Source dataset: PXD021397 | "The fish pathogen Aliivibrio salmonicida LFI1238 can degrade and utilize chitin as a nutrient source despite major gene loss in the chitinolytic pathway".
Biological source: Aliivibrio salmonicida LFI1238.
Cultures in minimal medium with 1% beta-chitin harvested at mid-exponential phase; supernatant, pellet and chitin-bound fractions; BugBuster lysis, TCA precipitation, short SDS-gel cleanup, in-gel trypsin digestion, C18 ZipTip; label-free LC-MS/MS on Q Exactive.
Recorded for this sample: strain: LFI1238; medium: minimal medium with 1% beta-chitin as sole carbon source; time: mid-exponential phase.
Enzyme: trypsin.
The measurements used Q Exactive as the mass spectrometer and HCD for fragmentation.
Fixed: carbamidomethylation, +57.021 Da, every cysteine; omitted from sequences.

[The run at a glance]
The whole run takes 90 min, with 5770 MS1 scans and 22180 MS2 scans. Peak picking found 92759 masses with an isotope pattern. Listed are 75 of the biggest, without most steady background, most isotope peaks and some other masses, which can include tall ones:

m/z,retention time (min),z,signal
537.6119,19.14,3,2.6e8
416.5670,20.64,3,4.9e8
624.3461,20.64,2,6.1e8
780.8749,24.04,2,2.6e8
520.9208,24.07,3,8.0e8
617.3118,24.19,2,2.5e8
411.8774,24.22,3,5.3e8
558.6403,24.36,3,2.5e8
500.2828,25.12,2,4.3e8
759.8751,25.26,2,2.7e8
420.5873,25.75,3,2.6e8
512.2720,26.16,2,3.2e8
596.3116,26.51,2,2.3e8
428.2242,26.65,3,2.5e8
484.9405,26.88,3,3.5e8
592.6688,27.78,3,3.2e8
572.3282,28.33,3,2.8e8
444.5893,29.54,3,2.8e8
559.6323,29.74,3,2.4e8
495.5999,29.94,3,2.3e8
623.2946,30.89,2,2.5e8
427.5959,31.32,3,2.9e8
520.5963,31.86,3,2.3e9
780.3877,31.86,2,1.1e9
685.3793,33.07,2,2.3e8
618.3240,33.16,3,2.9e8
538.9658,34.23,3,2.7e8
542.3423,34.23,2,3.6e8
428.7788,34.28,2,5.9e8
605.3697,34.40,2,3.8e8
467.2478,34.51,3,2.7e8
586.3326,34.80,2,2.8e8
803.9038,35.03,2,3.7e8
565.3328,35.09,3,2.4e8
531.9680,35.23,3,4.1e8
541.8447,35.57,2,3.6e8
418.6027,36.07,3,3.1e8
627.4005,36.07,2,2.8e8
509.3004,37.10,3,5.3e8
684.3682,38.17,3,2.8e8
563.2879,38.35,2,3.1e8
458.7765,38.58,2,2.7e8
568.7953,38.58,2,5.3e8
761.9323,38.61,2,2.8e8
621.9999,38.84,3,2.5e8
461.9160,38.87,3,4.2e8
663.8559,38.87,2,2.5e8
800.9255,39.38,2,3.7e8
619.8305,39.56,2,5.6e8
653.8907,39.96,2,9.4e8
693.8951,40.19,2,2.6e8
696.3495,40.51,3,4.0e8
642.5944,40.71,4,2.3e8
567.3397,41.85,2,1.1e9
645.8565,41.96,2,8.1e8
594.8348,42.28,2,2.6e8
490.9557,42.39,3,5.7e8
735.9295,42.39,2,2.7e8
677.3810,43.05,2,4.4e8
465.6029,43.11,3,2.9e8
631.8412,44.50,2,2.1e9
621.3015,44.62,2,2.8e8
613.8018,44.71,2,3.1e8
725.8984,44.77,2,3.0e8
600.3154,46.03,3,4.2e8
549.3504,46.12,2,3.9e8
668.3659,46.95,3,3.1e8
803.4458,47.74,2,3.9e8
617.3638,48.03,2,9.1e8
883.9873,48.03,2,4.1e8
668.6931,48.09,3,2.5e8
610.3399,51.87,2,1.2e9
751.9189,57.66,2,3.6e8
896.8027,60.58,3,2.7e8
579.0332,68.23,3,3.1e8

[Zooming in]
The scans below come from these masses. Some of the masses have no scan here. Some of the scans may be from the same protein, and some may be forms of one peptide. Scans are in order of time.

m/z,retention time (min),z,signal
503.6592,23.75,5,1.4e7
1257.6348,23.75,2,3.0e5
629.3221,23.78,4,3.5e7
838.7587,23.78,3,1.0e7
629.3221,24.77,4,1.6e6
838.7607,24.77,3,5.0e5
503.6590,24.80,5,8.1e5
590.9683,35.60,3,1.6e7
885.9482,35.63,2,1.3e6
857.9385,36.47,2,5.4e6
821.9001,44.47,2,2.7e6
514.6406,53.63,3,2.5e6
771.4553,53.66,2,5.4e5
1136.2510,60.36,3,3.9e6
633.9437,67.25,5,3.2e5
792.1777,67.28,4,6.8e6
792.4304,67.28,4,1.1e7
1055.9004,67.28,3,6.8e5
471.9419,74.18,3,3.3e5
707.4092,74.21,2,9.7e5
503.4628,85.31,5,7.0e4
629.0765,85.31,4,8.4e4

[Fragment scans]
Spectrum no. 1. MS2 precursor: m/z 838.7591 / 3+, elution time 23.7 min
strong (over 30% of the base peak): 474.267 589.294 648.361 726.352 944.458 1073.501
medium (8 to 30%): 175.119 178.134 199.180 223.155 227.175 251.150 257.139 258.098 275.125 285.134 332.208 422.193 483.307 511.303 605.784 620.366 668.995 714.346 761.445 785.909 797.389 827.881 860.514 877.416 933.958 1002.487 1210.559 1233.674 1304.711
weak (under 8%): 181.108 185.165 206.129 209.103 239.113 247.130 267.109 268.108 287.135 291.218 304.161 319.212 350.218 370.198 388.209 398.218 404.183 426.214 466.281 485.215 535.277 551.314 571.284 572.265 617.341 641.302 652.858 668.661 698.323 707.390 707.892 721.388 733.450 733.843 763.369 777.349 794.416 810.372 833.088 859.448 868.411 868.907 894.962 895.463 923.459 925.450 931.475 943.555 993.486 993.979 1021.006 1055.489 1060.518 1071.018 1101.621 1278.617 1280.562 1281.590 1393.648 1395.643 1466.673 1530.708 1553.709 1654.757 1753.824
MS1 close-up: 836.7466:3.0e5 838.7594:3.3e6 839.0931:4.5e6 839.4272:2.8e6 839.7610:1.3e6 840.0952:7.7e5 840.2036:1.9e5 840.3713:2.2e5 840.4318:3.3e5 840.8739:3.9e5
Fragment assignments: {"474.267": "y4", "944.458": "y8", "589.294": "y5", "1073.501": "y9", "726.352": "y6", "648.361": "b5", "1002.487": "y18(2+)", "877.416": "y16(2+)", "933.958": "y17(2+)", "797.389": "y7", "175.119": "y1", "511.303": "b4", "620.366": "a5", "223.155": "internal-HI-CO", "761.445": "b6", "483.307": "a4", "285.134": "internal-FH", "1210.559": "y10", "1304.711": "b12", "275.125": "internal-HH", "199.180": "a2", "227.175": "b2", "251.150": "internal-HI", "257.139": "internal-FH-CO", "605.784": "y10(2+)", "827.881": "y15(2+)", "785.909": "b14(2+)", "860.514": "b7", "714.346": "y19(3+)", "422.193": "internal-FHH", "1233.674": "b11", "1281.590": "y11", "1395.643": "y12", "267.109": "internal-HE", "721.388": "b13(2+)", "350.218": "internal-HIV", "641.302": "y11(2+)", "535.277": "internal-LFHH", "617.341": "b11(2+)", "993.979": "y18-NH3(2+)", "763.369": "y20(3+)", "833.088": "p-NH3(3+)", "1654.757": "y15", "868.907": "y16-NH3(2+)", "925.450": "y17-NH3(2+)", "1055.489": "y9-H2O", "1753.824": "y16", "209.103": "internal-AH", "1071.018": "y19(2+)", "733.450": "a6", "398.218": "internal-LFH", "652.858": "b12(2+)", "895.463": "b16(2+) iso1", "304.161": "y2", "247.130": "internal-HH-CO", "388.209": "internal-HHI", "698.323": "y12(2+)", "1553.709": "y14", "859.448": "b15(2+)", "571.284": "y5-H2O", "868.411": "y16-H2O(2+)", "572.265": "y5-NH3", "287.135": "y2-NH3", "1021.006": "b18(2+)", "733.843": "y13(2+)", "894.962": "b16(2+)", "181.108": "internal-AH-CO", "1101.621": "b10-H2O", "551.314": "b10-H2O(2+)", "239.113": "internal-HE-CO", "485.215": "internal-AHEF", "943.555": "b8-H2O", "1466.673": "y13", "993.486": "y18-H2O(2+)"}
Rank 1: LLFHHIVTSANAHEFAHN(deam)GIER
Probability: 99%
Protein: HTH-type transcriptional regulator LuxT (luxT, B6ERN7)

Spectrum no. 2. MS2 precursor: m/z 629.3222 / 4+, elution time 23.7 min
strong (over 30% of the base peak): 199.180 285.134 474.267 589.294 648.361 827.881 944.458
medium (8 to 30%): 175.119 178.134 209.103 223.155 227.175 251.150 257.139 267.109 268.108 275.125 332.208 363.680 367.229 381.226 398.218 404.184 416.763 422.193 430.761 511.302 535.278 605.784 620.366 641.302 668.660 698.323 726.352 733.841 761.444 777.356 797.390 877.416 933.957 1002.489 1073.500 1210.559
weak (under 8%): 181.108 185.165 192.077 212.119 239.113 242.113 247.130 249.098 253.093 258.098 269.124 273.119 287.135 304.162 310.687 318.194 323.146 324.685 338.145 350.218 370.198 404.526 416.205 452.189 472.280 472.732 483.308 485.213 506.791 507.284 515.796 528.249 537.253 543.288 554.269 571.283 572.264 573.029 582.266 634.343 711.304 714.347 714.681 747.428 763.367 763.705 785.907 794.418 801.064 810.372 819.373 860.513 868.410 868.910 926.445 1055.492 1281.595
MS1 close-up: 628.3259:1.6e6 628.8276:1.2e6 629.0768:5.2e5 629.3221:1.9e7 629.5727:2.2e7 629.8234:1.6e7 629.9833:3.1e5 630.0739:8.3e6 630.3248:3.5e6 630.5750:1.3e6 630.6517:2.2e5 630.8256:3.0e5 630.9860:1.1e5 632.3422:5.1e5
Same neutral mass as scan 1, in a different charge state and at about the same time. The peaks in common include scan 1's y12(2+), y13(2+), y15(2+), y16(2+), y17(2+), y18(2+), y19(3+) and y20(3+).
Fragment assignments: {"474.267": "y4", "199.180": "a2", "589.294": "y5", "648.361": "b5", "285.134": "internal-FH", "944.458": "y8", "827.881": "y15(2+)", "175.119": "y1", "1073.500": "y9", "605.784": "y10(2+)", "422.193": "internal-FHH", "797.390": "y7", "761.444": "b6", "223.155": "internal-HI-CO", "726.352": "y6", "877.416": "y16(2+)", "227.175": "b2", "251.150": "internal-HI", "535.278": "internal-LFHH", "620.366": "a5", "777.356": "y14(2+)", "381.226": "b6(2+)", "1210.559": "y10", "363.680": "y6(2+)", "275.125": "internal-HH", "733.841": "y13(2+)", "698.323": "y12(2+)", "933.957": "y17(2+)", "267.109": "internal-HE", "1002.489": "y18(2+)", "257.139": "internal-FH-CO", "641.302": "y11(2+)", "668.660": "y18(3+)", "398.218": "internal-LFH", "511.302": "b4", "430.761": "b7(2+)", "209.103": "internal-AH", "537.253": "y9(2+)", "763.705": "y20(3+) iso1", "714.681": "y19(3+) iso1", "860.513": "b7", "483.308": "a4", "868.910": "y16-NH3(2+)", "571.283": "y5-H2O", "472.280": "b8-H2O(2+)", "515.796": "b9-H2O(2+)", "572.264": "y5-NH3", "485.213": "internal-AHEF", "819.373": "y15-NH3(2+)", "324.685": "b5(2+)", "350.218": "internal-HIV", "249.098": "internal-HE-H2O", "714.347": "y19(3+)", "1055.492": "y9-H2O", "528.249": "y9-H2O(2+)", "763.367": "y20(3+)", "304.162": "y2", "1281.595": "y11", "253.093": "internal-HN(deam)", "239.113": "internal-HE-CO", "472.732": "y8(2+)", "287.135": "y2-NH3", "247.130": "internal-HH-CO", "338.145": "internal-AHE", "785.907": "b14(2+)", "868.410": "y16-H2O(2+)", "273.119": "internal-SAN", "181.108": "internal-AH-CO", "926.445": "y8-H2O", "323.146": "internal-NAH", "452.189": "internal-NAHE", "801.064": "y21(3+)"}
Rank 1: LLFHHIVTSANAHEFAHN(deam)GIER
Probability: 99%
Protein: HTH-type transcriptional regulator LuxT (luxT, B6ERN7)

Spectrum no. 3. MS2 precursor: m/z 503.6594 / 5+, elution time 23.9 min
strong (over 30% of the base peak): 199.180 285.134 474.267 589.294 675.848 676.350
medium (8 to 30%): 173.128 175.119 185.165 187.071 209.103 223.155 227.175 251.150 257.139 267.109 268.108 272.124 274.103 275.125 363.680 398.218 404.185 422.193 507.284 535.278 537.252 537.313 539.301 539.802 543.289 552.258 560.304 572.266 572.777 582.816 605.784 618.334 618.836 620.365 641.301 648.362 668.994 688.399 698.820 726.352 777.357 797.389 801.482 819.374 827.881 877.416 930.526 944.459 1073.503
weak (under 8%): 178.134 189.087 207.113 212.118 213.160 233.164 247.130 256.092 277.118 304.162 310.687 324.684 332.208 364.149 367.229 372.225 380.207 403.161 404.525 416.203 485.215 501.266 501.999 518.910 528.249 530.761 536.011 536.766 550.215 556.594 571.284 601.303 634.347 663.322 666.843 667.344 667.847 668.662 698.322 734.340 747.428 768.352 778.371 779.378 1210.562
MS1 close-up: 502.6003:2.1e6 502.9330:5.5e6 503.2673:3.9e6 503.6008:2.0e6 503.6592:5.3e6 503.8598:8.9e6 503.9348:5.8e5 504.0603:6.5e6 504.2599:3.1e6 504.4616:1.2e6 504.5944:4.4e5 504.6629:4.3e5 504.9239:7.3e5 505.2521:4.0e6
Same neutral mass as scan 2, in a different charge state and at about the same time. Shared peaks include scan 2's y10, y10(2+), y11(2+), y12(2+), y14(2+), y15(2+), y16(2+) and y18(3+).
Fragment assignments: {"474.267": "y4", "199.180": "a2", "589.294": "y5", "285.134": "internal-FH", "223.155": "internal-HI-CO", "175.119": "y1", "535.278": "internal-LFHH", "605.784": "y10(2+)", "422.193": "internal-FHH", "251.150": "internal-HI", "648.362": "b5", "827.881": "y15(2+)", "944.459": "y8", "275.125": "internal-HH", "363.680": "y6(2+)", "726.352": "y6", "185.165": "internal-IV-CO", "777.357": "y14(2+)", "641.301": "y11(2+)", "877.416": "y16(2+)", "227.175": "b2", "257.139": "internal-FH-CO", "797.389": "y7", "537.252": "y9(2+)", "620.365": "a5", "552.258": "y15(3+)", "398.218": "internal-LFH", "209.103": "internal-AH", "819.374": "y15-NH3(2+)", "1073.503": "y9", "267.109": "internal-HE", "572.266": "y5-NH3", "698.820": "y12(2+) iso1", "528.249": "y9-H2O(2+)", "779.378": "y7-H2O", "277.118": "internal-EF", "698.322": "y12(2+)", "668.662": "y18(3+)", "247.130": "internal-HH-CO", "372.225": "b6-H2O(2+)", "304.162": "y2", "213.160": "internal-IV", "485.215": "internal-AHEF", "324.684": "b5(2+)", "189.087": "internal-TS", "768.352": "y14-H2O(2+)", "1210.562": "y10", "571.284": "y5-H2O"}
Rank 1: LLFHHIVTSANAHEFAHN(deam)GIER
Probability: 99%
Protein: HTH-type transcriptional regulator LuxT (luxT, B6ERN7)

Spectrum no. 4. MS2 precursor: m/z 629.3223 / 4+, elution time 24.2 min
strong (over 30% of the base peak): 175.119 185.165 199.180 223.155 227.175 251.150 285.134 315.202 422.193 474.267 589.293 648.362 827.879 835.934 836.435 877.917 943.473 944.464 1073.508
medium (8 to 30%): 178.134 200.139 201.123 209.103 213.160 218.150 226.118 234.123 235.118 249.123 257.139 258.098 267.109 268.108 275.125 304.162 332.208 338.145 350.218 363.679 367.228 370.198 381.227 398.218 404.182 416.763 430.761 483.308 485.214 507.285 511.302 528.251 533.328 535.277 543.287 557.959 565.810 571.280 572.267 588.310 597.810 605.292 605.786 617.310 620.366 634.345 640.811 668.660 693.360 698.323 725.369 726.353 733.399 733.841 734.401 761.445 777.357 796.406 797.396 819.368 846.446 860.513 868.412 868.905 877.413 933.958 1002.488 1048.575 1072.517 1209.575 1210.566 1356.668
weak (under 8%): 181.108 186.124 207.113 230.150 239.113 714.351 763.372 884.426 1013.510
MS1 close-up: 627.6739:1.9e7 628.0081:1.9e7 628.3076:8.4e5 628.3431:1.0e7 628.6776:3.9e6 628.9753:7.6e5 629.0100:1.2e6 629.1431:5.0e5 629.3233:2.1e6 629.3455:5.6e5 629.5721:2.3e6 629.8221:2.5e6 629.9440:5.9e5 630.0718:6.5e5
The same precursor as scan 2 and at about the same time. Shared peaks include that scan's y14(2+), y15(2+), y16(2+), y17(2+), y18(2+), y18(3+), y19(3+) and y20(3+).
Fragment assignments: {"474.267": "y4", "199.180": "a2", "185.165": "internal-IV-CO", "648.362": "b5", "285.134": "internal-FH", "589.293": "y5", "175.119": "y1", "944.464": "y8", "877.917": "y16(2+) iso1", "827.879": "y15(2+)", "223.155": "internal-HI-CO", "422.193": "internal-FHH", "251.150": "internal-HI", "1073.508": "y9", "227.175": "b2", "620.366": "a5", "605.786": "y10(2+)", "761.445": "b6", "877.413": "y16(2+)", "535.277": "internal-LFHH", "777.357": "y14(2+)", "209.103": "internal-AH", "797.396": "y7", "275.125": "internal-HH", "213.160": "internal-IV", "726.353": "y6", "381.227": "b6(2+)", "698.323": "y12(2+)", "1002.488": "y18(2+)", "398.218": "internal-LFH", "933.958": "y17(2+)", "257.139": "internal-FH-CO", "733.841": "y13(2+)", "267.109": "internal-HE", "668.660": "y18(3+)", "511.302": "b4", "363.679": "y6(2+)", "1210.566": "y10", "571.280": "y5-H2O", "572.267": "y5-NH3", "868.905": "y16-NH3(2+)", "860.513": "b7", "304.162": "y2", "430.761": "b7(2+)", "528.251": "y9-H2O(2+)", "485.214": "internal-AHEF", "819.368": "y15-NH3(2+)", "338.145": "internal-AHE", "868.412": "y16-H2O(2+)", "350.218": "internal-HIV", "201.123": "internal-VT", "483.308": "a4", "181.108": "internal-AH-CO", "763.372": "y20(3+)", "239.113": "internal-HE-CO", "714.351": "y19(3+)"}
Rank 1: LLFHHIVTSANAHEFAHN(deam)GIER
Probability: 75%
Also possible: LLFHHIVTSAN(deam)AHEFAHNGIER [20%]
Too few site-determining ions to place the modification firmly.
Protein: HTH-type transcriptional regulator LuxT (luxT, B6ERN7)

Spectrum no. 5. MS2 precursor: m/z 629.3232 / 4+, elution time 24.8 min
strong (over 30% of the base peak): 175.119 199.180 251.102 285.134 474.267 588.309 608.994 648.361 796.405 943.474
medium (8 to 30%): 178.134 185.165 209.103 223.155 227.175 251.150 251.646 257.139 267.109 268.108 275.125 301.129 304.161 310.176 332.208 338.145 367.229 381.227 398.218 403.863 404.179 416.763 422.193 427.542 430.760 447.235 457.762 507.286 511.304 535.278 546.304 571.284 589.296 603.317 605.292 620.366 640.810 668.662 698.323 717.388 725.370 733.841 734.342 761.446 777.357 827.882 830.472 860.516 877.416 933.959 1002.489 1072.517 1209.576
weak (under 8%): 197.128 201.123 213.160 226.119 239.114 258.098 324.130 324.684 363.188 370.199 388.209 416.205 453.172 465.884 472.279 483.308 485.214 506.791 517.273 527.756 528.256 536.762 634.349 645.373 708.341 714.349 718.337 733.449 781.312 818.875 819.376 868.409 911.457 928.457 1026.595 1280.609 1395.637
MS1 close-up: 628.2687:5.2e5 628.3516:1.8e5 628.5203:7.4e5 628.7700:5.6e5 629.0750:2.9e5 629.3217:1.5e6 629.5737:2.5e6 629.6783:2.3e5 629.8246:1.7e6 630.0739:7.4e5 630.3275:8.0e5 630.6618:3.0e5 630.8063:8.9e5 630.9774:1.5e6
The same neutral mass as scan 3, in a different charge state. A modification may sit on another residue here, which would move the fragments between the two sites. The peaks in common include scan 3's y1, y2, y4, y12(2+), y14(2+), y15(2+), y16(2+) and y18(3+).
Fragment assignments: {"199.180": "a2", "648.361": "b5", "943.474": "y8", "474.267": "y4", "285.134": "internal-FH", "588.309": "y5", "175.119": "y1", "796.405": "y7", "1072.517": "y9", "605.292": "y10(2+)", "827.882": "y15(2+)", "725.370": "y6", "640.810": "y11(2+)", "698.323": "y12(2+)", "761.446": "b6", "227.175": "b2", "422.193": "internal-FHH", "223.155": "internal-HI-CO", "620.366": "a5", "251.150": "internal-HI", "877.416": "y16(2+)", "777.357": "y14(2+)", "535.278": "internal-LFHH", "381.227": "b6(2+)", "209.103": "internal-AH", "275.125": "internal-HH", "267.109": "internal-HE", "430.760": "b7(2+)", "185.165": "internal-IV-CO", "668.662": "y18(3+)", "734.342": "y13(2+) iso1", "257.139": "internal-FH-CO", "1002.489": "y18(2+)", "1209.576": "y10", "427.542": "y11(3+)", "398.218": "internal-LFH", "733.841": "y13(2+)", "511.304": "b4", "933.959": "y17(2+)", "304.161": "y2", "571.284": "y5-NH3", "338.145": "internal-AHE", "403.863": "y10(3+)", "860.516": "b7", "483.308": "a4", "819.376": "y15-NH3(2+)", "485.214": "internal-AHEF", "201.123": "internal-VT", "536.762": "y9(2+)", "324.684": "b5(2+)", "1395.637": "y12", "1280.609": "y11", "363.188": "y6(2+)", "324.130": "internal-N(deam)AH", "239.114": "internal-HE-CO", "868.409": "y16-H2O(2+)", "818.875": "y15-H2O(2+)", "708.341": "y6-NH3", "733.449": "a6", "453.172": "internal-N(deam)AHE", "472.279": "b8-H2O(2+)", "388.209": "internal-HHI", "528.256": "y9-H2O(2+) iso1", "213.160": "internal-IV", "465.884": "y12(3+)", "714.349": "y19(3+)", "527.756": "y9-H2O(2+)"}
Rank 1: LLFHHIVTSAN(deam)AHEFAHNGIER
Probability: 99%
Protein: HTH-type transcriptional regulator LuxT (luxT, B6ERN7)

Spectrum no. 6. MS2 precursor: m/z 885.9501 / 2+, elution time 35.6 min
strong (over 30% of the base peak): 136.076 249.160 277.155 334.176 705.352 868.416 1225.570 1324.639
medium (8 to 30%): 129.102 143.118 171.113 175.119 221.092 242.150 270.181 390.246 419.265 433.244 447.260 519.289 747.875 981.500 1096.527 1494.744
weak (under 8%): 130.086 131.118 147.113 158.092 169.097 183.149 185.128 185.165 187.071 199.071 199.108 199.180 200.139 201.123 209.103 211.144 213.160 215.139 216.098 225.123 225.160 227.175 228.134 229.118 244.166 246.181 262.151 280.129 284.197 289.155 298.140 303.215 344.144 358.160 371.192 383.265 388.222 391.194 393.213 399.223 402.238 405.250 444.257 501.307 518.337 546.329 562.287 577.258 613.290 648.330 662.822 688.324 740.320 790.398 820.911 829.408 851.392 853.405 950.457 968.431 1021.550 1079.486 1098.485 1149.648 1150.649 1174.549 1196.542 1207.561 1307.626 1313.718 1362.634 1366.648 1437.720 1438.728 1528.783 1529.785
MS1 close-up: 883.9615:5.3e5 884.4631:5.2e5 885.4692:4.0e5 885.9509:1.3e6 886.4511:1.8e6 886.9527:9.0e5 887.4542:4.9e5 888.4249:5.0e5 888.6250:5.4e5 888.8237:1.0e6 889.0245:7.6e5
Fragment assignments: {"334.176": "b3", "249.160": "a2", "1225.570": "y10", "136.076": "Y immonium", "705.352": "y6", "868.416": "y7", "277.155": "b2", "1324.639": "y11", "981.500": "y8", "1096.527": "y9", "419.265": "a4", "129.102": "y1-H2O", "1494.744": "y13", "390.246": "y3", "270.181": "internal-GLV", "447.260": "b4", "433.244": "internal-YGLV", "519.289": "y4", "171.113": "internal-GL", "747.875": "y13(2+)", "221.092": "internal-YG", "143.118": "internal-GL-CO", "185.165": "internal-LV-CO", "1207.561": "y10-H2O", "229.118": "internal-VE", "344.144": "internal-VED", "213.160": "internal-LV", "147.113": "y1", "518.337": "a5", "662.822": "y11(2+)", "851.392": "y7-NH3", "201.123": "internal-VE-CO", "829.408": "y14(2+)", "648.330": "y5", "790.398": "b7", "130.086": "y1-NH3", "546.329": "b5", "1438.728": "y12 iso1", "613.290": "y10(2+)", "1437.720": "y12", "303.215": "y2", "399.223": "internal-GLVE", "187.071": "internal-GE", "358.160": "internal-EDL", "688.324": "y6-NH3"}
Rank 1: LYGLVEDLYGEESRK
Probability: 99%
Protein: HTH-type transcriptional regulator LuxT (luxT, B6ERN7)

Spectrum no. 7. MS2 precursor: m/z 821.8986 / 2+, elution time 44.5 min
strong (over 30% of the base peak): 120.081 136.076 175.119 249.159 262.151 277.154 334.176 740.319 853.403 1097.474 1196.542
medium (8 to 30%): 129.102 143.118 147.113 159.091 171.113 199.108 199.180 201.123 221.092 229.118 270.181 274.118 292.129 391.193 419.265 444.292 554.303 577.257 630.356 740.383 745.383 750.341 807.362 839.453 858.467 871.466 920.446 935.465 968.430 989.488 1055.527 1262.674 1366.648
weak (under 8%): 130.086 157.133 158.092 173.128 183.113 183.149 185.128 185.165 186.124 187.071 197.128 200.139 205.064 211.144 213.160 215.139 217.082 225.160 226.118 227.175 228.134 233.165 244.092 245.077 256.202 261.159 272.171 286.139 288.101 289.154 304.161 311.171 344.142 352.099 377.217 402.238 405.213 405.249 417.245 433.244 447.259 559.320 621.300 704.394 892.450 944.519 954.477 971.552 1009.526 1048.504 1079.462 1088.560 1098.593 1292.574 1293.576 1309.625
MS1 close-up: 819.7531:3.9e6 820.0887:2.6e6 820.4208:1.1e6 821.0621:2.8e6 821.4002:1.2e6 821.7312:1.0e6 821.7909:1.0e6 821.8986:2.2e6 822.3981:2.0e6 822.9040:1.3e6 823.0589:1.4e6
Compared with scan 6, this peptide measures about 128.10 Da lighter. Recurring here: that scan's b2, b3 and b4. Moved by the same mass: that scan's y3 to 262.151 (y2 here), y4 to 391.193 (y3 here), y6 to 577.257 (y5 here), y7 to 740.319 (y6 here), y8 to 853.403 (y7 here).
Fragment assignments: {"334.176": "b3", "136.076": "Y immonium", "249.159": "a2", "1097.474": "y9", "1196.542": "y10", "175.119": "y1", "277.154": "b2", "262.151": "y2", "853.403": "y7", "740.319": "y6", "577.257": "y5", "968.430": "y8", "1366.648": "y12", "419.265": "a4", "171.113": "internal-GL", "143.118": "internal-GL-CO", "270.181": "internal-GLV", "221.092": "internal-YG", "201.123": "internal-VE-CO", "229.118": "internal-VE", "391.193": "y3", "185.165": "internal-LV-CO", "1079.462": "y9-H2O", "158.092": "y1-NH3", "447.259": "b4", "433.244": "internal-YGLV", "213.160": "internal-LV", "344.142": "internal-VED", "187.071": "internal-GE", "245.077": "internal-ED", "1309.625": "y11", "217.082": "internal-ES"}
Rank 1: LYGLVEDLYGEESR
Probability: 99%
Protein: HTH-type transcriptional regulator LuxT (luxT, B6ERN7)
Probably mixed in: YRDSVEGLQEDITDVWHLER, 3+, precursor 820.73. Ions: y2 304.161, y3 417.245, y4 554.303, b5 621.300, y5 740.383, b6 750.341, b7 807.362, y6 839.453, b8 920.446, y7 954.477, b9 1048.504, y8 1055.527, b11 1292.574

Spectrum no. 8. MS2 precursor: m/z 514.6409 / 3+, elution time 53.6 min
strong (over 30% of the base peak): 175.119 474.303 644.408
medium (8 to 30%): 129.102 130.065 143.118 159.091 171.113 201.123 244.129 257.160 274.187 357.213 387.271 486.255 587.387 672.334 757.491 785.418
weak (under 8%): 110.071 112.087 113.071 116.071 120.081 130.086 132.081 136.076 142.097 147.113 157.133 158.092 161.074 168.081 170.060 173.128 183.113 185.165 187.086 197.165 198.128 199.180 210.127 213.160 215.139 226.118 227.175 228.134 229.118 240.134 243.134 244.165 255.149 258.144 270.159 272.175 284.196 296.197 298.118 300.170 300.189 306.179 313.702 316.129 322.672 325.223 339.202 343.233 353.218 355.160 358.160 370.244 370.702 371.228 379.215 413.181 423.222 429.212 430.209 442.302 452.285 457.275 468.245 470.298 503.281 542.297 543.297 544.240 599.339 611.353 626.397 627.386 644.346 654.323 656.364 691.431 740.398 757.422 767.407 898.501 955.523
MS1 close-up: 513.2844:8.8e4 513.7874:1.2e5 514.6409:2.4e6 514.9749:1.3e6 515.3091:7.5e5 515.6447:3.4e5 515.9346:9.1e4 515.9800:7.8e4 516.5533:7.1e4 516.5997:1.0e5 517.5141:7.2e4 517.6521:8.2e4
Fragment assignments: {"644.408": "y6", "474.303": "y4", "175.119": "y1", "785.418": "b6", "757.491": "y7", "672.334": "b5", "143.118": "internal-IG-CO", "159.091": "W immonium", "587.387": "y5", "357.213": "b3", "274.187": "y2", "201.123": "internal-LS", "244.129": "b2", "171.113": "internal-IG", "387.271": "y3", "257.160": "y2-NH3", "486.255": "b4", "173.128": "internal-LS-CO", "258.144": "internal-GLS", "757.422": "a6", "429.212": "internal-LEW", "767.407": "b6-H2O", "654.323": "b5-H2O", "158.092": "y1-NH3", "358.160": "internal-DLE", "339.202": "b3-H2O", "199.180": "internal-LI-CO", "229.118": "internal-DL", "316.129": "internal-EW", "240.134": "internal-GLS-H2O", "626.397": "y6-H2O", "226.118": "b2-H2O", "468.245": "b4-H2O", "185.165": "internal-LV-CO", "955.523": "b8", "627.386": "y6-NH3", "272.175": "internal-WL-CO", "371.228": "internal-IGLS", "313.702": "y6-H2O(2+)", "370.244": "y3-NH3", "213.160": "internal-LV", "243.134": "internal-LE", "457.275": "y4-NH3", "544.240": "internal-DLEW", "112.087": "R-NH3 immonium", "300.170": "internal-WL", "542.297": "internal-LEWL", "298.118": "internal-EW-H2O", "898.501": "b7", "183.113": "internal-LS-H2O", "300.189": "internal-SLV", "227.175": "internal-LI", "284.196": "internal-LIG", "215.139": "internal-LE-CO"}
Rank 1: KDLEWLIGLSLVR
Probability: 99%
Protein: HTH-type transcriptional regulator LuxT (luxT, B6ERN7)

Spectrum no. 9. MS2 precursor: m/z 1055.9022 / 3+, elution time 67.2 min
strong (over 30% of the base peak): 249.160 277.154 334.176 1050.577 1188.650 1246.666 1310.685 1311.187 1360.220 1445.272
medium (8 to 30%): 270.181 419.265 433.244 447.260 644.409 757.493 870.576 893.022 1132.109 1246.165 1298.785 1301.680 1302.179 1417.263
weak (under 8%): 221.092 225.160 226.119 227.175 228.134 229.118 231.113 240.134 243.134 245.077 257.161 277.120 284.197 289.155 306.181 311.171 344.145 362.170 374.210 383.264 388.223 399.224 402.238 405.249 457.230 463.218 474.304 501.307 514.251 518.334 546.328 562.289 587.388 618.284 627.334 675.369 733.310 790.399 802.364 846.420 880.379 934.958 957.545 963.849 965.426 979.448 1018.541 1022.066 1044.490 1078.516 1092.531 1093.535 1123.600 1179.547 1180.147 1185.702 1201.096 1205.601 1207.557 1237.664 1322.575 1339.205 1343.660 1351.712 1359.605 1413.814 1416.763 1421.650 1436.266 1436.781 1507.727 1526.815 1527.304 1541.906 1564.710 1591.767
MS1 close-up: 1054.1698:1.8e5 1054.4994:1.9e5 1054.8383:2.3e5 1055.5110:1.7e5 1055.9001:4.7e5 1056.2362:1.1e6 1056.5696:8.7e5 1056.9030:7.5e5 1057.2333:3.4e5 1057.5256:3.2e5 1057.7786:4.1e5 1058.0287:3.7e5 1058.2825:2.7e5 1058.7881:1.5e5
Against scan 6, the neutral mass is about 1394.80 Da heavier. Shared peaks include scan 6's b2, b3, b4, b5 and b7. Moved by the same mass, divided by the ion's charge: that scan's y1 to 1541.906 (y13 here), y10(2+) to 1310.685 (y22(2+) here), y11(2+) to 1360.220 (y23(2+) here), y13(2+) to 1445.272 (y25(2+) here), y14(2+) to 1526.815 (y26(2+) here).
Fragment assignments: {"334.176": "b3", "1311.187": "y22(2+) iso1", "249.160": "a2", "1310.685": "y22(2+)", "1246.666": "y21(2+) iso1", "1360.220": "y23(2+)", "1445.272": "y25(2+)", "277.154": "b2", "1050.577": "y18(2+)", "1188.650": "y20(2+)", "1132.109": "y19(2+)", "419.265": "a4", "1246.165": "y21(2+)", "644.409": "y6", "757.493": "y7", "1298.785": "y11", "1302.179": "y22-NH3(2+)", "447.260": "b4", "870.576": "y8", "1417.263": "y24(2+) iso1", "433.244": "internal-YGLV", "270.181": "internal-GLV", "893.022": "y15(2+)", "1301.680": "y22-H2O(2+)", "221.092": "internal-YG", "344.145": "internal-VED", "957.545": "y16(2+)", "1413.814": "y12", "518.334": "a5", "1527.304": "y26(2+) iso1", "790.399": "b7", "474.304": "y4", "1185.702": "y10", "1416.763": "y24(2+)", "229.118": "internal-VE", "1351.712": "y23-NH3(2+)", "546.328": "b5", "963.849": "y25(3+)", "587.388": "y5", "1123.600": "y19-NH3(2+)", "1022.066": "y17(2+)", "1541.906": "y13", "306.181": "a3", "245.077": "internal-ED", "1526.815": "y26(2+)", "463.218": "internal-LYGE", "399.224": "internal-GLVE", "284.197": "internal-LIG", "243.134": "internal-LE", "675.369": "b6", "227.175": "internal-LI", "1180.147": "y20-NH3(2+)", "257.161": "y2-NH3", "1436.266": "y25-H2O(2+)", "457.230": "internal-LVED"}
Rank 1: LYGLVEDLYGEESRKDLEWLIGLSLVR
Probability: 99%
Protein: HTH-type transcriptional regulator LuxT (luxT, B6ERN7)

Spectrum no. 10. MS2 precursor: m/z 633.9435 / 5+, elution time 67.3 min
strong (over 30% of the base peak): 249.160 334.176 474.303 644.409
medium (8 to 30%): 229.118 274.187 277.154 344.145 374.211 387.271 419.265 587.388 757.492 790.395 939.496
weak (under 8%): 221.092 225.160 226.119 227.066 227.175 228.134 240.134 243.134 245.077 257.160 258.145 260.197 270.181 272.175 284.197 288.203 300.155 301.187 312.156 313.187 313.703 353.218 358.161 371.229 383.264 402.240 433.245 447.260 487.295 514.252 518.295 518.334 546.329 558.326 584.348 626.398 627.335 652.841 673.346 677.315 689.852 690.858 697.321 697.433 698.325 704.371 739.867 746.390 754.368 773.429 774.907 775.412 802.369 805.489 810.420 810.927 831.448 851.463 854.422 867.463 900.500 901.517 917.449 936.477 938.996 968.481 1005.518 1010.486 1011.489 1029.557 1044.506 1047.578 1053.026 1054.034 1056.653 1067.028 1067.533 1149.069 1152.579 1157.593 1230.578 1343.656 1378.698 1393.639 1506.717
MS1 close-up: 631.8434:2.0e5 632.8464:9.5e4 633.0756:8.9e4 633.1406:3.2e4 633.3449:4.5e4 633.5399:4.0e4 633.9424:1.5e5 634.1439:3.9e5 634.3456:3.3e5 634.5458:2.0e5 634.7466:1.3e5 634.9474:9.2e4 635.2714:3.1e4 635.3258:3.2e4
The same neutral mass as scan 9, in a different charge state and at about the same time. The peaks in common include scan 9's b3, b4, b5, b7, y4, y5, y6 and y7.
Fragment assignments: {"644.409": "y6", "474.303": "y4", "249.160": "a2", "334.176": "b3", "757.492": "y7", "277.154": "b2", "387.271": "y3", "274.187": "y2", "587.388": "y5", "790.395": "b7", "419.265": "a4", "229.118": "internal-VE", "344.145": "internal-VED", "258.145": "internal-GLS", "227.175": "internal-LI", "447.260": "b4", "626.398": "y6-H2O", "270.181": "internal-GLV", "257.160": "y2-NH3", "240.134": "internal-GLS-H2O", "358.161": "internal-EDL", "433.245": "internal-YGLV", "243.134": "internal-LE", "245.077": "internal-ED", "221.092": "internal-YG", "584.348": "y10-H2O(2+)", "371.229": "internal-IGLS", "284.197": "internal-LIG", "313.703": "y6-H2O(2+)", "518.334": "a5", "546.329": "b5", "227.066": "internal-ED-H2O", "1056.653": "y9"}
Rank 1: LYGLVEDLYGEESRKDLEWLIGLSLVR
Probability: 90%
Protein: HTH-type transcriptional regulator LuxT (luxT, B6ERN7)

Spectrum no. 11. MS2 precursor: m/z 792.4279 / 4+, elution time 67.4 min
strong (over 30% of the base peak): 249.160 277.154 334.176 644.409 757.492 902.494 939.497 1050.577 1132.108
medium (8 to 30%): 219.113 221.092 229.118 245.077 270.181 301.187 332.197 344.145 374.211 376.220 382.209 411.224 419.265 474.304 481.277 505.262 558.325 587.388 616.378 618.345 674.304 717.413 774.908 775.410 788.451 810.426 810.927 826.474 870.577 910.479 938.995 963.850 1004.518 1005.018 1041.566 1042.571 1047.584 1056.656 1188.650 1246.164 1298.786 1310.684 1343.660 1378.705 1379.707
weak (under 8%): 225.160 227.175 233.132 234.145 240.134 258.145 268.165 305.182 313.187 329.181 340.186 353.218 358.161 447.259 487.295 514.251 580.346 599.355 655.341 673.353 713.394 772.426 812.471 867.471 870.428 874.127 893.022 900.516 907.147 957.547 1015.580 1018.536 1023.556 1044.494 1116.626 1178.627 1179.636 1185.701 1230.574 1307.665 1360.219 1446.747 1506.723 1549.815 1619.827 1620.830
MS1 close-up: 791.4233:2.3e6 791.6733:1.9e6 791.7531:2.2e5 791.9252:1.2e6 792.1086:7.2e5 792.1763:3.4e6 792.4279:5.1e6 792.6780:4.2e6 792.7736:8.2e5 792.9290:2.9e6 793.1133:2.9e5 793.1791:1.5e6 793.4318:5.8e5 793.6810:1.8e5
Fragment assignments: {"249.160": "a2", "644.409": "y6", "757.492": "y7", "334.176": "b3", "1050.577": "y18(2+)", "1132.108": "y19(2+)", "277.154": "b2", "344.145": "internal-VED", "1310.684": "y22(2+)", "870.577": "y8", "1056.656": "y9", "1246.164": "y21(2+)", "474.304": "y4", "1188.650": "y20(2+)", "270.181": "internal-GLV", "419.265": "a4", "229.118": "internal-VE", "587.388": "y5", "1298.786": "y11", "221.092": "internal-YG", "1041.566": "y18-H2O(2+)", "963.850": "y25(3+)", "245.077": "internal-ED", "227.175": "internal-LI", "893.022": "y15(2+)", "1179.636": "y20-H2O(2+)", "1360.219": "y23(2+)", "358.161": "internal-EDL", "907.147": "y23(3+)", "258.145": "internal-GLS", "1446.747": "b25(2+)", "447.259": "b4", "240.134": "internal-GLS-H2O", "957.547": "y16(2+)", "1185.701": "y10", "874.127": "y22(3+)"}
Rank 1: LYGLVEDLYGEESRKDLEWLIGLSLVR at M+1
Probability: 99%
Protein: HTH-type transcriptional regulator LuxT (luxT, B6ERN7)

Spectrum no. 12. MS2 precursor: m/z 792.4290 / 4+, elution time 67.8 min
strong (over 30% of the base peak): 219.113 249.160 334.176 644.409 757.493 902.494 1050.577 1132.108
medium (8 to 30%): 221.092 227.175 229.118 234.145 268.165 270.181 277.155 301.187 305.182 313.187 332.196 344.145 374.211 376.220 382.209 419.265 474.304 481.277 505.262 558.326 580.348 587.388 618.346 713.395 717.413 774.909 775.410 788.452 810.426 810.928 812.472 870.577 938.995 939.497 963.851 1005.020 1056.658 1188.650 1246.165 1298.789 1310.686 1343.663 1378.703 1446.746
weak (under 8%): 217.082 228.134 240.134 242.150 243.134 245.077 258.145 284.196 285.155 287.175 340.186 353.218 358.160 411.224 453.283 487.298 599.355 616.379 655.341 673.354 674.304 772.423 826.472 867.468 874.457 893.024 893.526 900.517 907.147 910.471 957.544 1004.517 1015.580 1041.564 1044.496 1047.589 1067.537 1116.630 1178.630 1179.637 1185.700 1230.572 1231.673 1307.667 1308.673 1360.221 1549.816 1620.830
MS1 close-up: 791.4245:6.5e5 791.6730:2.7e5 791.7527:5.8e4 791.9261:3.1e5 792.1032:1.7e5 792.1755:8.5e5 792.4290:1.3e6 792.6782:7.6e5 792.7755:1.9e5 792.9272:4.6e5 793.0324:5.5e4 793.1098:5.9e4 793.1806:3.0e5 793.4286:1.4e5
Fragment assignments: {"249.160": "a2", "644.409": "y6", "757.493": "y7", "334.176": "b3", "1050.577": "y18(2+)", "1132.108": "y19(2+)", "277.155": "b2", "1310.686": "y22(2+)", "870.577": "y8", "344.145": "internal-VED", "1246.165": "y21(2+)", "474.304": "y4", "229.118": "internal-VE", "1056.658": "y9", "270.181": "internal-GLV", "587.388": "y5", "1188.650": "y20(2+)", "221.092": "internal-YG", "227.175": "internal-LI", "963.851": "y25(3+)", "1298.789": "y11", "1446.746": "b25(2+)", "1041.564": "y18-H2O(2+)", "245.077": "internal-ED", "893.526": "y15(2+) iso1", "240.134": "internal-GLS-H2O", "1360.221": "y23(2+)", "258.145": "internal-GLS", "358.160": "internal-EDL", "243.134": "internal-LE", "284.196": "internal-LIG", "907.147": "y23(3+)", "1179.637": "y20-H2O(2+)", "217.082": "internal-ES", "957.544": "y16(2+)", "893.024": "y15(2+)", "1185.700": "y10"}
Rank 1: LYGLVEDLYGEESRKDLEWLIGLSLVR at M+1
Probability: 99%
Protein: HTH-type transcriptional regulator LuxT (luxT, B6ERN7)

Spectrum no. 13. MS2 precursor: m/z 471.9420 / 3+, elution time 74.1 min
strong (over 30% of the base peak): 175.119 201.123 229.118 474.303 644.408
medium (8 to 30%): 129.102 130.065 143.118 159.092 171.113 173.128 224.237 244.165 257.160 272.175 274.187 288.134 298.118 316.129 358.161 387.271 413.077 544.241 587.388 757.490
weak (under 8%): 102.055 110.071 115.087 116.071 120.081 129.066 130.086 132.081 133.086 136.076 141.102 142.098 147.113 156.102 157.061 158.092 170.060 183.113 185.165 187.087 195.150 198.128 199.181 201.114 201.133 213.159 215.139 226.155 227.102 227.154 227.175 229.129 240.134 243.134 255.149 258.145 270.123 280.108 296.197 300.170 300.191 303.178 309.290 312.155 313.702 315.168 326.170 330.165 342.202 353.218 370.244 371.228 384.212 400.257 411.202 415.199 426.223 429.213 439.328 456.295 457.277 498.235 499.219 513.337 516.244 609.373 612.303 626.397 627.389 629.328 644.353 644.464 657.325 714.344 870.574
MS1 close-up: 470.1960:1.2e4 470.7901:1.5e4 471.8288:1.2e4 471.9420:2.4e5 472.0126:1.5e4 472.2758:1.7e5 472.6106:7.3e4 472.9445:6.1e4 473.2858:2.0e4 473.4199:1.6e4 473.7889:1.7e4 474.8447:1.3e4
Relative to scan 8, this peptide measures about 128.10 Da lighter. The peaks in common include scan 8's y1, y2, y3, y4, y5, y6 and y7. Moved by the same mass: scan 8's b3 to 229.118 (b2 here), b4 to 358.161 (b3 here), b5 to 544.241 (b4 here), b6 to 657.325 (b5 here).
Fragment assignments: {"201.123": "a2", "644.408": "y6", "474.303": "y4", "229.118": "b2", "175.119": "y1", "159.092": "W immonium", "358.161": "b3", "143.118": "internal-IG-CO", "274.187": "y2", "387.271": "y3", "757.490": "y7", "171.113": "internal-IG", "587.388": "y5", "544.241": "b4", "316.129": "internal-EW", "257.160": "y2-NH3", "298.118": "internal-EW-H2O", "272.175": "internal-WL-CO", "288.134": "internal-EW-CO", "657.325": "b5", "199.181": "internal-LI-CO", "258.145": "internal-GLS", "411.202": "internal-LEW-H2O", "300.170": "internal-WL", "371.228": "internal-IGLS", "158.092": "y1-NH3", "240.134": "internal-GLS-H2O", "626.397": "y6-H2O", "429.213": "internal-LEW", "870.574": "y8", "243.134": "internal-LE", "185.165": "internal-LV-CO", "215.139": "internal-LE-CO", "102.055": "E immonium", "516.244": "a4", "213.159": "internal-LV", "227.175": "internal-LI", "313.702": "y6-H2O(2+)", "457.277": "y4-NH3", "456.295": "y4-H2O", "300.191": "internal-SLV", "370.244": "y3-NH3", "330.165": "a3", "629.328": "a5"}
Rank 1: DLEWLIGLSLVR
Probability: 99%
Protein: HTH-type transcriptional regulator LuxT (luxT, B6ERN7)

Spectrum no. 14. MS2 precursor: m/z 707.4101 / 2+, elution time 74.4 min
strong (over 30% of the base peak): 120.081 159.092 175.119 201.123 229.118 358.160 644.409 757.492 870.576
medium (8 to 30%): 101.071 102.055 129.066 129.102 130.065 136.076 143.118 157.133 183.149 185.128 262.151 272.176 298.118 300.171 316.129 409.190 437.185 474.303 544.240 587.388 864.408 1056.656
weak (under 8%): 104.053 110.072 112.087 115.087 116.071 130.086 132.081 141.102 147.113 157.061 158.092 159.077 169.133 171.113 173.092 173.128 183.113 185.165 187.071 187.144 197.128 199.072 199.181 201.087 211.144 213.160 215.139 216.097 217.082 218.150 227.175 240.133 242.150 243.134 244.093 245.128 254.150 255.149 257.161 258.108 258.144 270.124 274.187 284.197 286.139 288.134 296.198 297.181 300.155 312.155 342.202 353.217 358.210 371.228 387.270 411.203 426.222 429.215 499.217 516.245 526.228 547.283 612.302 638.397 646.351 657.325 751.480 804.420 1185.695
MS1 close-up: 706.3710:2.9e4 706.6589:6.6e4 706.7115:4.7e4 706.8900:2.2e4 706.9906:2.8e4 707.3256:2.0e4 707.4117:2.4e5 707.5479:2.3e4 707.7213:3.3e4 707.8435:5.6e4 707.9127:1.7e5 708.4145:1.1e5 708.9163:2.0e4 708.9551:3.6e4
Same neutral mass as scan 13, at another charge and at about the same time. Shared peaks include that scan's y1, y2, y3, y4, y5, y6, y7 and y8.
Fragment assignments: {"201.123": "a2", "644.409": "y6", "229.118": "b2", "757.492": "y7", "159.092": "W immonium", "358.160": "b3", "175.119": "y1", "870.576": "y8", "102.055": "E immonium", "1056.656": "y9", "474.303": "y4", "544.240": "b4", "316.129": "internal-EW", "143.118": "internal-IG-CO", "587.388": "y5", "272.176": "internal-WL-CO", "298.118": "internal-EW-H2O", "300.171": "internal-WL", "274.187": "y2", "185.165": "internal-LV-CO", "243.134": "internal-LE", "657.325": "b5", "171.113": "internal-IG", "215.139": "internal-LE-CO", "199.181": "internal-LI-CO", "429.215": "internal-LEW", "288.134": "internal-EW-CO", "158.092": "y1-NH3", "387.270": "y3", "227.175": "internal-LI", "213.160": "internal-LV", "258.144": "internal-GLS", "284.197": "internal-LIG", "411.203": "internal-LEW-H2O", "240.133": "internal-GLS-H2O", "1185.695": "y10", "371.228": "internal-IGLS", "516.245": "a4", "257.161": "y2-NH3", "112.087": "R-NH3 immonium", "526.228": "b4-H2O"}
Rank 1: DLEWLIGLSLVR
Probability: 99%
Protein: HTH-type transcriptional regulator LuxT (luxT, B6ERN7)

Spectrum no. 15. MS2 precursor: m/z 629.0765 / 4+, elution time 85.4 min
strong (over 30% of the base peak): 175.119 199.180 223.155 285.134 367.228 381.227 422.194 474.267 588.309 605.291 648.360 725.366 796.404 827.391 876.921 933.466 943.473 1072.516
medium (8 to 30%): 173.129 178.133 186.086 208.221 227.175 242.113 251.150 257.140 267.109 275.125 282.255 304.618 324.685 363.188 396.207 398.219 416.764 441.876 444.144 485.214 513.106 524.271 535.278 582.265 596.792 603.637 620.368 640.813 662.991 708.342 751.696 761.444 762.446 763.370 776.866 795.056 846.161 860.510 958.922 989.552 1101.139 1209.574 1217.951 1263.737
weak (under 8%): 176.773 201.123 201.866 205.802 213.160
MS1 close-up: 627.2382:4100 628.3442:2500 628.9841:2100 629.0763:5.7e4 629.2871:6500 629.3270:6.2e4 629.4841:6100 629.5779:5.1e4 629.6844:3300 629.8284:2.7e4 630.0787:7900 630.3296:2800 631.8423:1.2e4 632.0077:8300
Against scan 1, this peptide measures about 0.98 Da lighter. Shared peaks include that scan's b2, b5, b6, b7, y1 and y4. Moved by the same mass: scan 1's y5 to 588.309, y6 to 725.366, y7 to 796.404, y8 to 943.473, y9 to 1072.516.
Fragment assignments: {"199.180": "a2", "588.309": "y5", "648.360": "b5", "285.134": "internal-FH", "725.366": "y6", "943.473": "y8", "827.391": "y15(2+)", "876.921": "y16(2+)", "605.291": "y10(2+)", "1072.516": "y9", "474.267": "y4", "422.194": "internal-FHH", "796.404": "y7", "223.155": "internal-HI-CO", "933.466": "y17(2+)", "175.119": "y1", "381.227": "b6(2+)", "776.866": "y14(2+)", "535.278": "internal-LFHH", "1209.574": "y10", "275.125": "internal-HH", "227.175": "b2", "251.150": "internal-HI", "267.109": "internal-HE", "363.188": "y6(2+)", "761.444": "b6", "708.342": "y6-NH3", "620.368": "a5", "485.214": "internal-AHEF", "640.813": "y11(2+)", "860.510": "b7", "398.219": "internal-LFH", "324.685": "b5(2+)", "173.129": "internal-VT-CO", "257.140": "internal-FH-CO", "524.271": "b14(3+)", "186.086": "internal-AN", "201.123": "internal-VT", "213.160": "internal-IV"}
Rank 1: LLFHHIVTSANAHEFAHNGIER
Probability: 99%
Protein: HTH-type transcriptional regulator LuxT (luxT, B6ERN7)

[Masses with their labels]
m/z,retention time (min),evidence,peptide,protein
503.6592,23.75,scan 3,LLFHHIVTSANAHEFAHN(deam)GIER,luxT
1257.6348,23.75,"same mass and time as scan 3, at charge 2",LLFHHIVTSANAHEFAHN(deam)GIER,luxT
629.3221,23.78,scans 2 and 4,LLFHHIVTSANAHEFAHN(deam)GIER,luxT
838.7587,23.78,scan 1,LLFHHIVTSANAHEFAHN(deam)GIER,luxT
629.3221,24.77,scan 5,LLFHHIVTSAN(deam)AHEFAHNGIER,luxT
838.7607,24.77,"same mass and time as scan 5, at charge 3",LLFHHIVTSAN(deam)AHEFAHNGIER,luxT
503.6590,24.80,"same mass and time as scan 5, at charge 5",LLFHHIVTSAN(deam)AHEFAHNGIER,luxT
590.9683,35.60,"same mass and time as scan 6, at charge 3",LYGLVEDLYGEESRK,luxT
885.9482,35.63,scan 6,LYGLVEDLYGEESRK,luxT
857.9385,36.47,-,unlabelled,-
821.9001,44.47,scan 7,LYGLVEDLYGEESR,luxT
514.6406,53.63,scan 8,KDLEWLIGLSLVR,luxT
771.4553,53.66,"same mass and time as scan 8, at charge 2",KDLEWLIGLSLVR,luxT
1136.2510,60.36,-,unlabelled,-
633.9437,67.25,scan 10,LYGLVEDLYGEESRKDLEWLIGLSLVR,luxT
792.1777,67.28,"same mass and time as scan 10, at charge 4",LYGLVEDLYGEESRKDLEWLIGLSLVR,luxT
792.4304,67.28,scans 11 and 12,LYGLVEDLYGEESRKDLEWLIGLSLVR at M+1,luxT
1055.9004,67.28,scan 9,LYGLVEDLYGEESRKDLEWLIGLSLVR,luxT
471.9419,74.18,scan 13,DLEWLIGLSLVR,luxT
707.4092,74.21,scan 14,DLEWLIGLSLVR,luxT
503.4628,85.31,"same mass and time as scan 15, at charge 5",LLFHHIVTSANAHEFAHNGIER,luxT
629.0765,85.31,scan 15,LLFHHIVTSANAHEFAHNGIER,luxT

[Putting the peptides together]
- Scans 1, 2, 3, 4, 5, 6, 7, 8, 9, 10, 11, 12, 13, 14 and 15: 6 peptides of HTH-type transcriptional regulator LuxT (luxT, B6ERN7). These scans cover residues 102-150 of its 153 residues.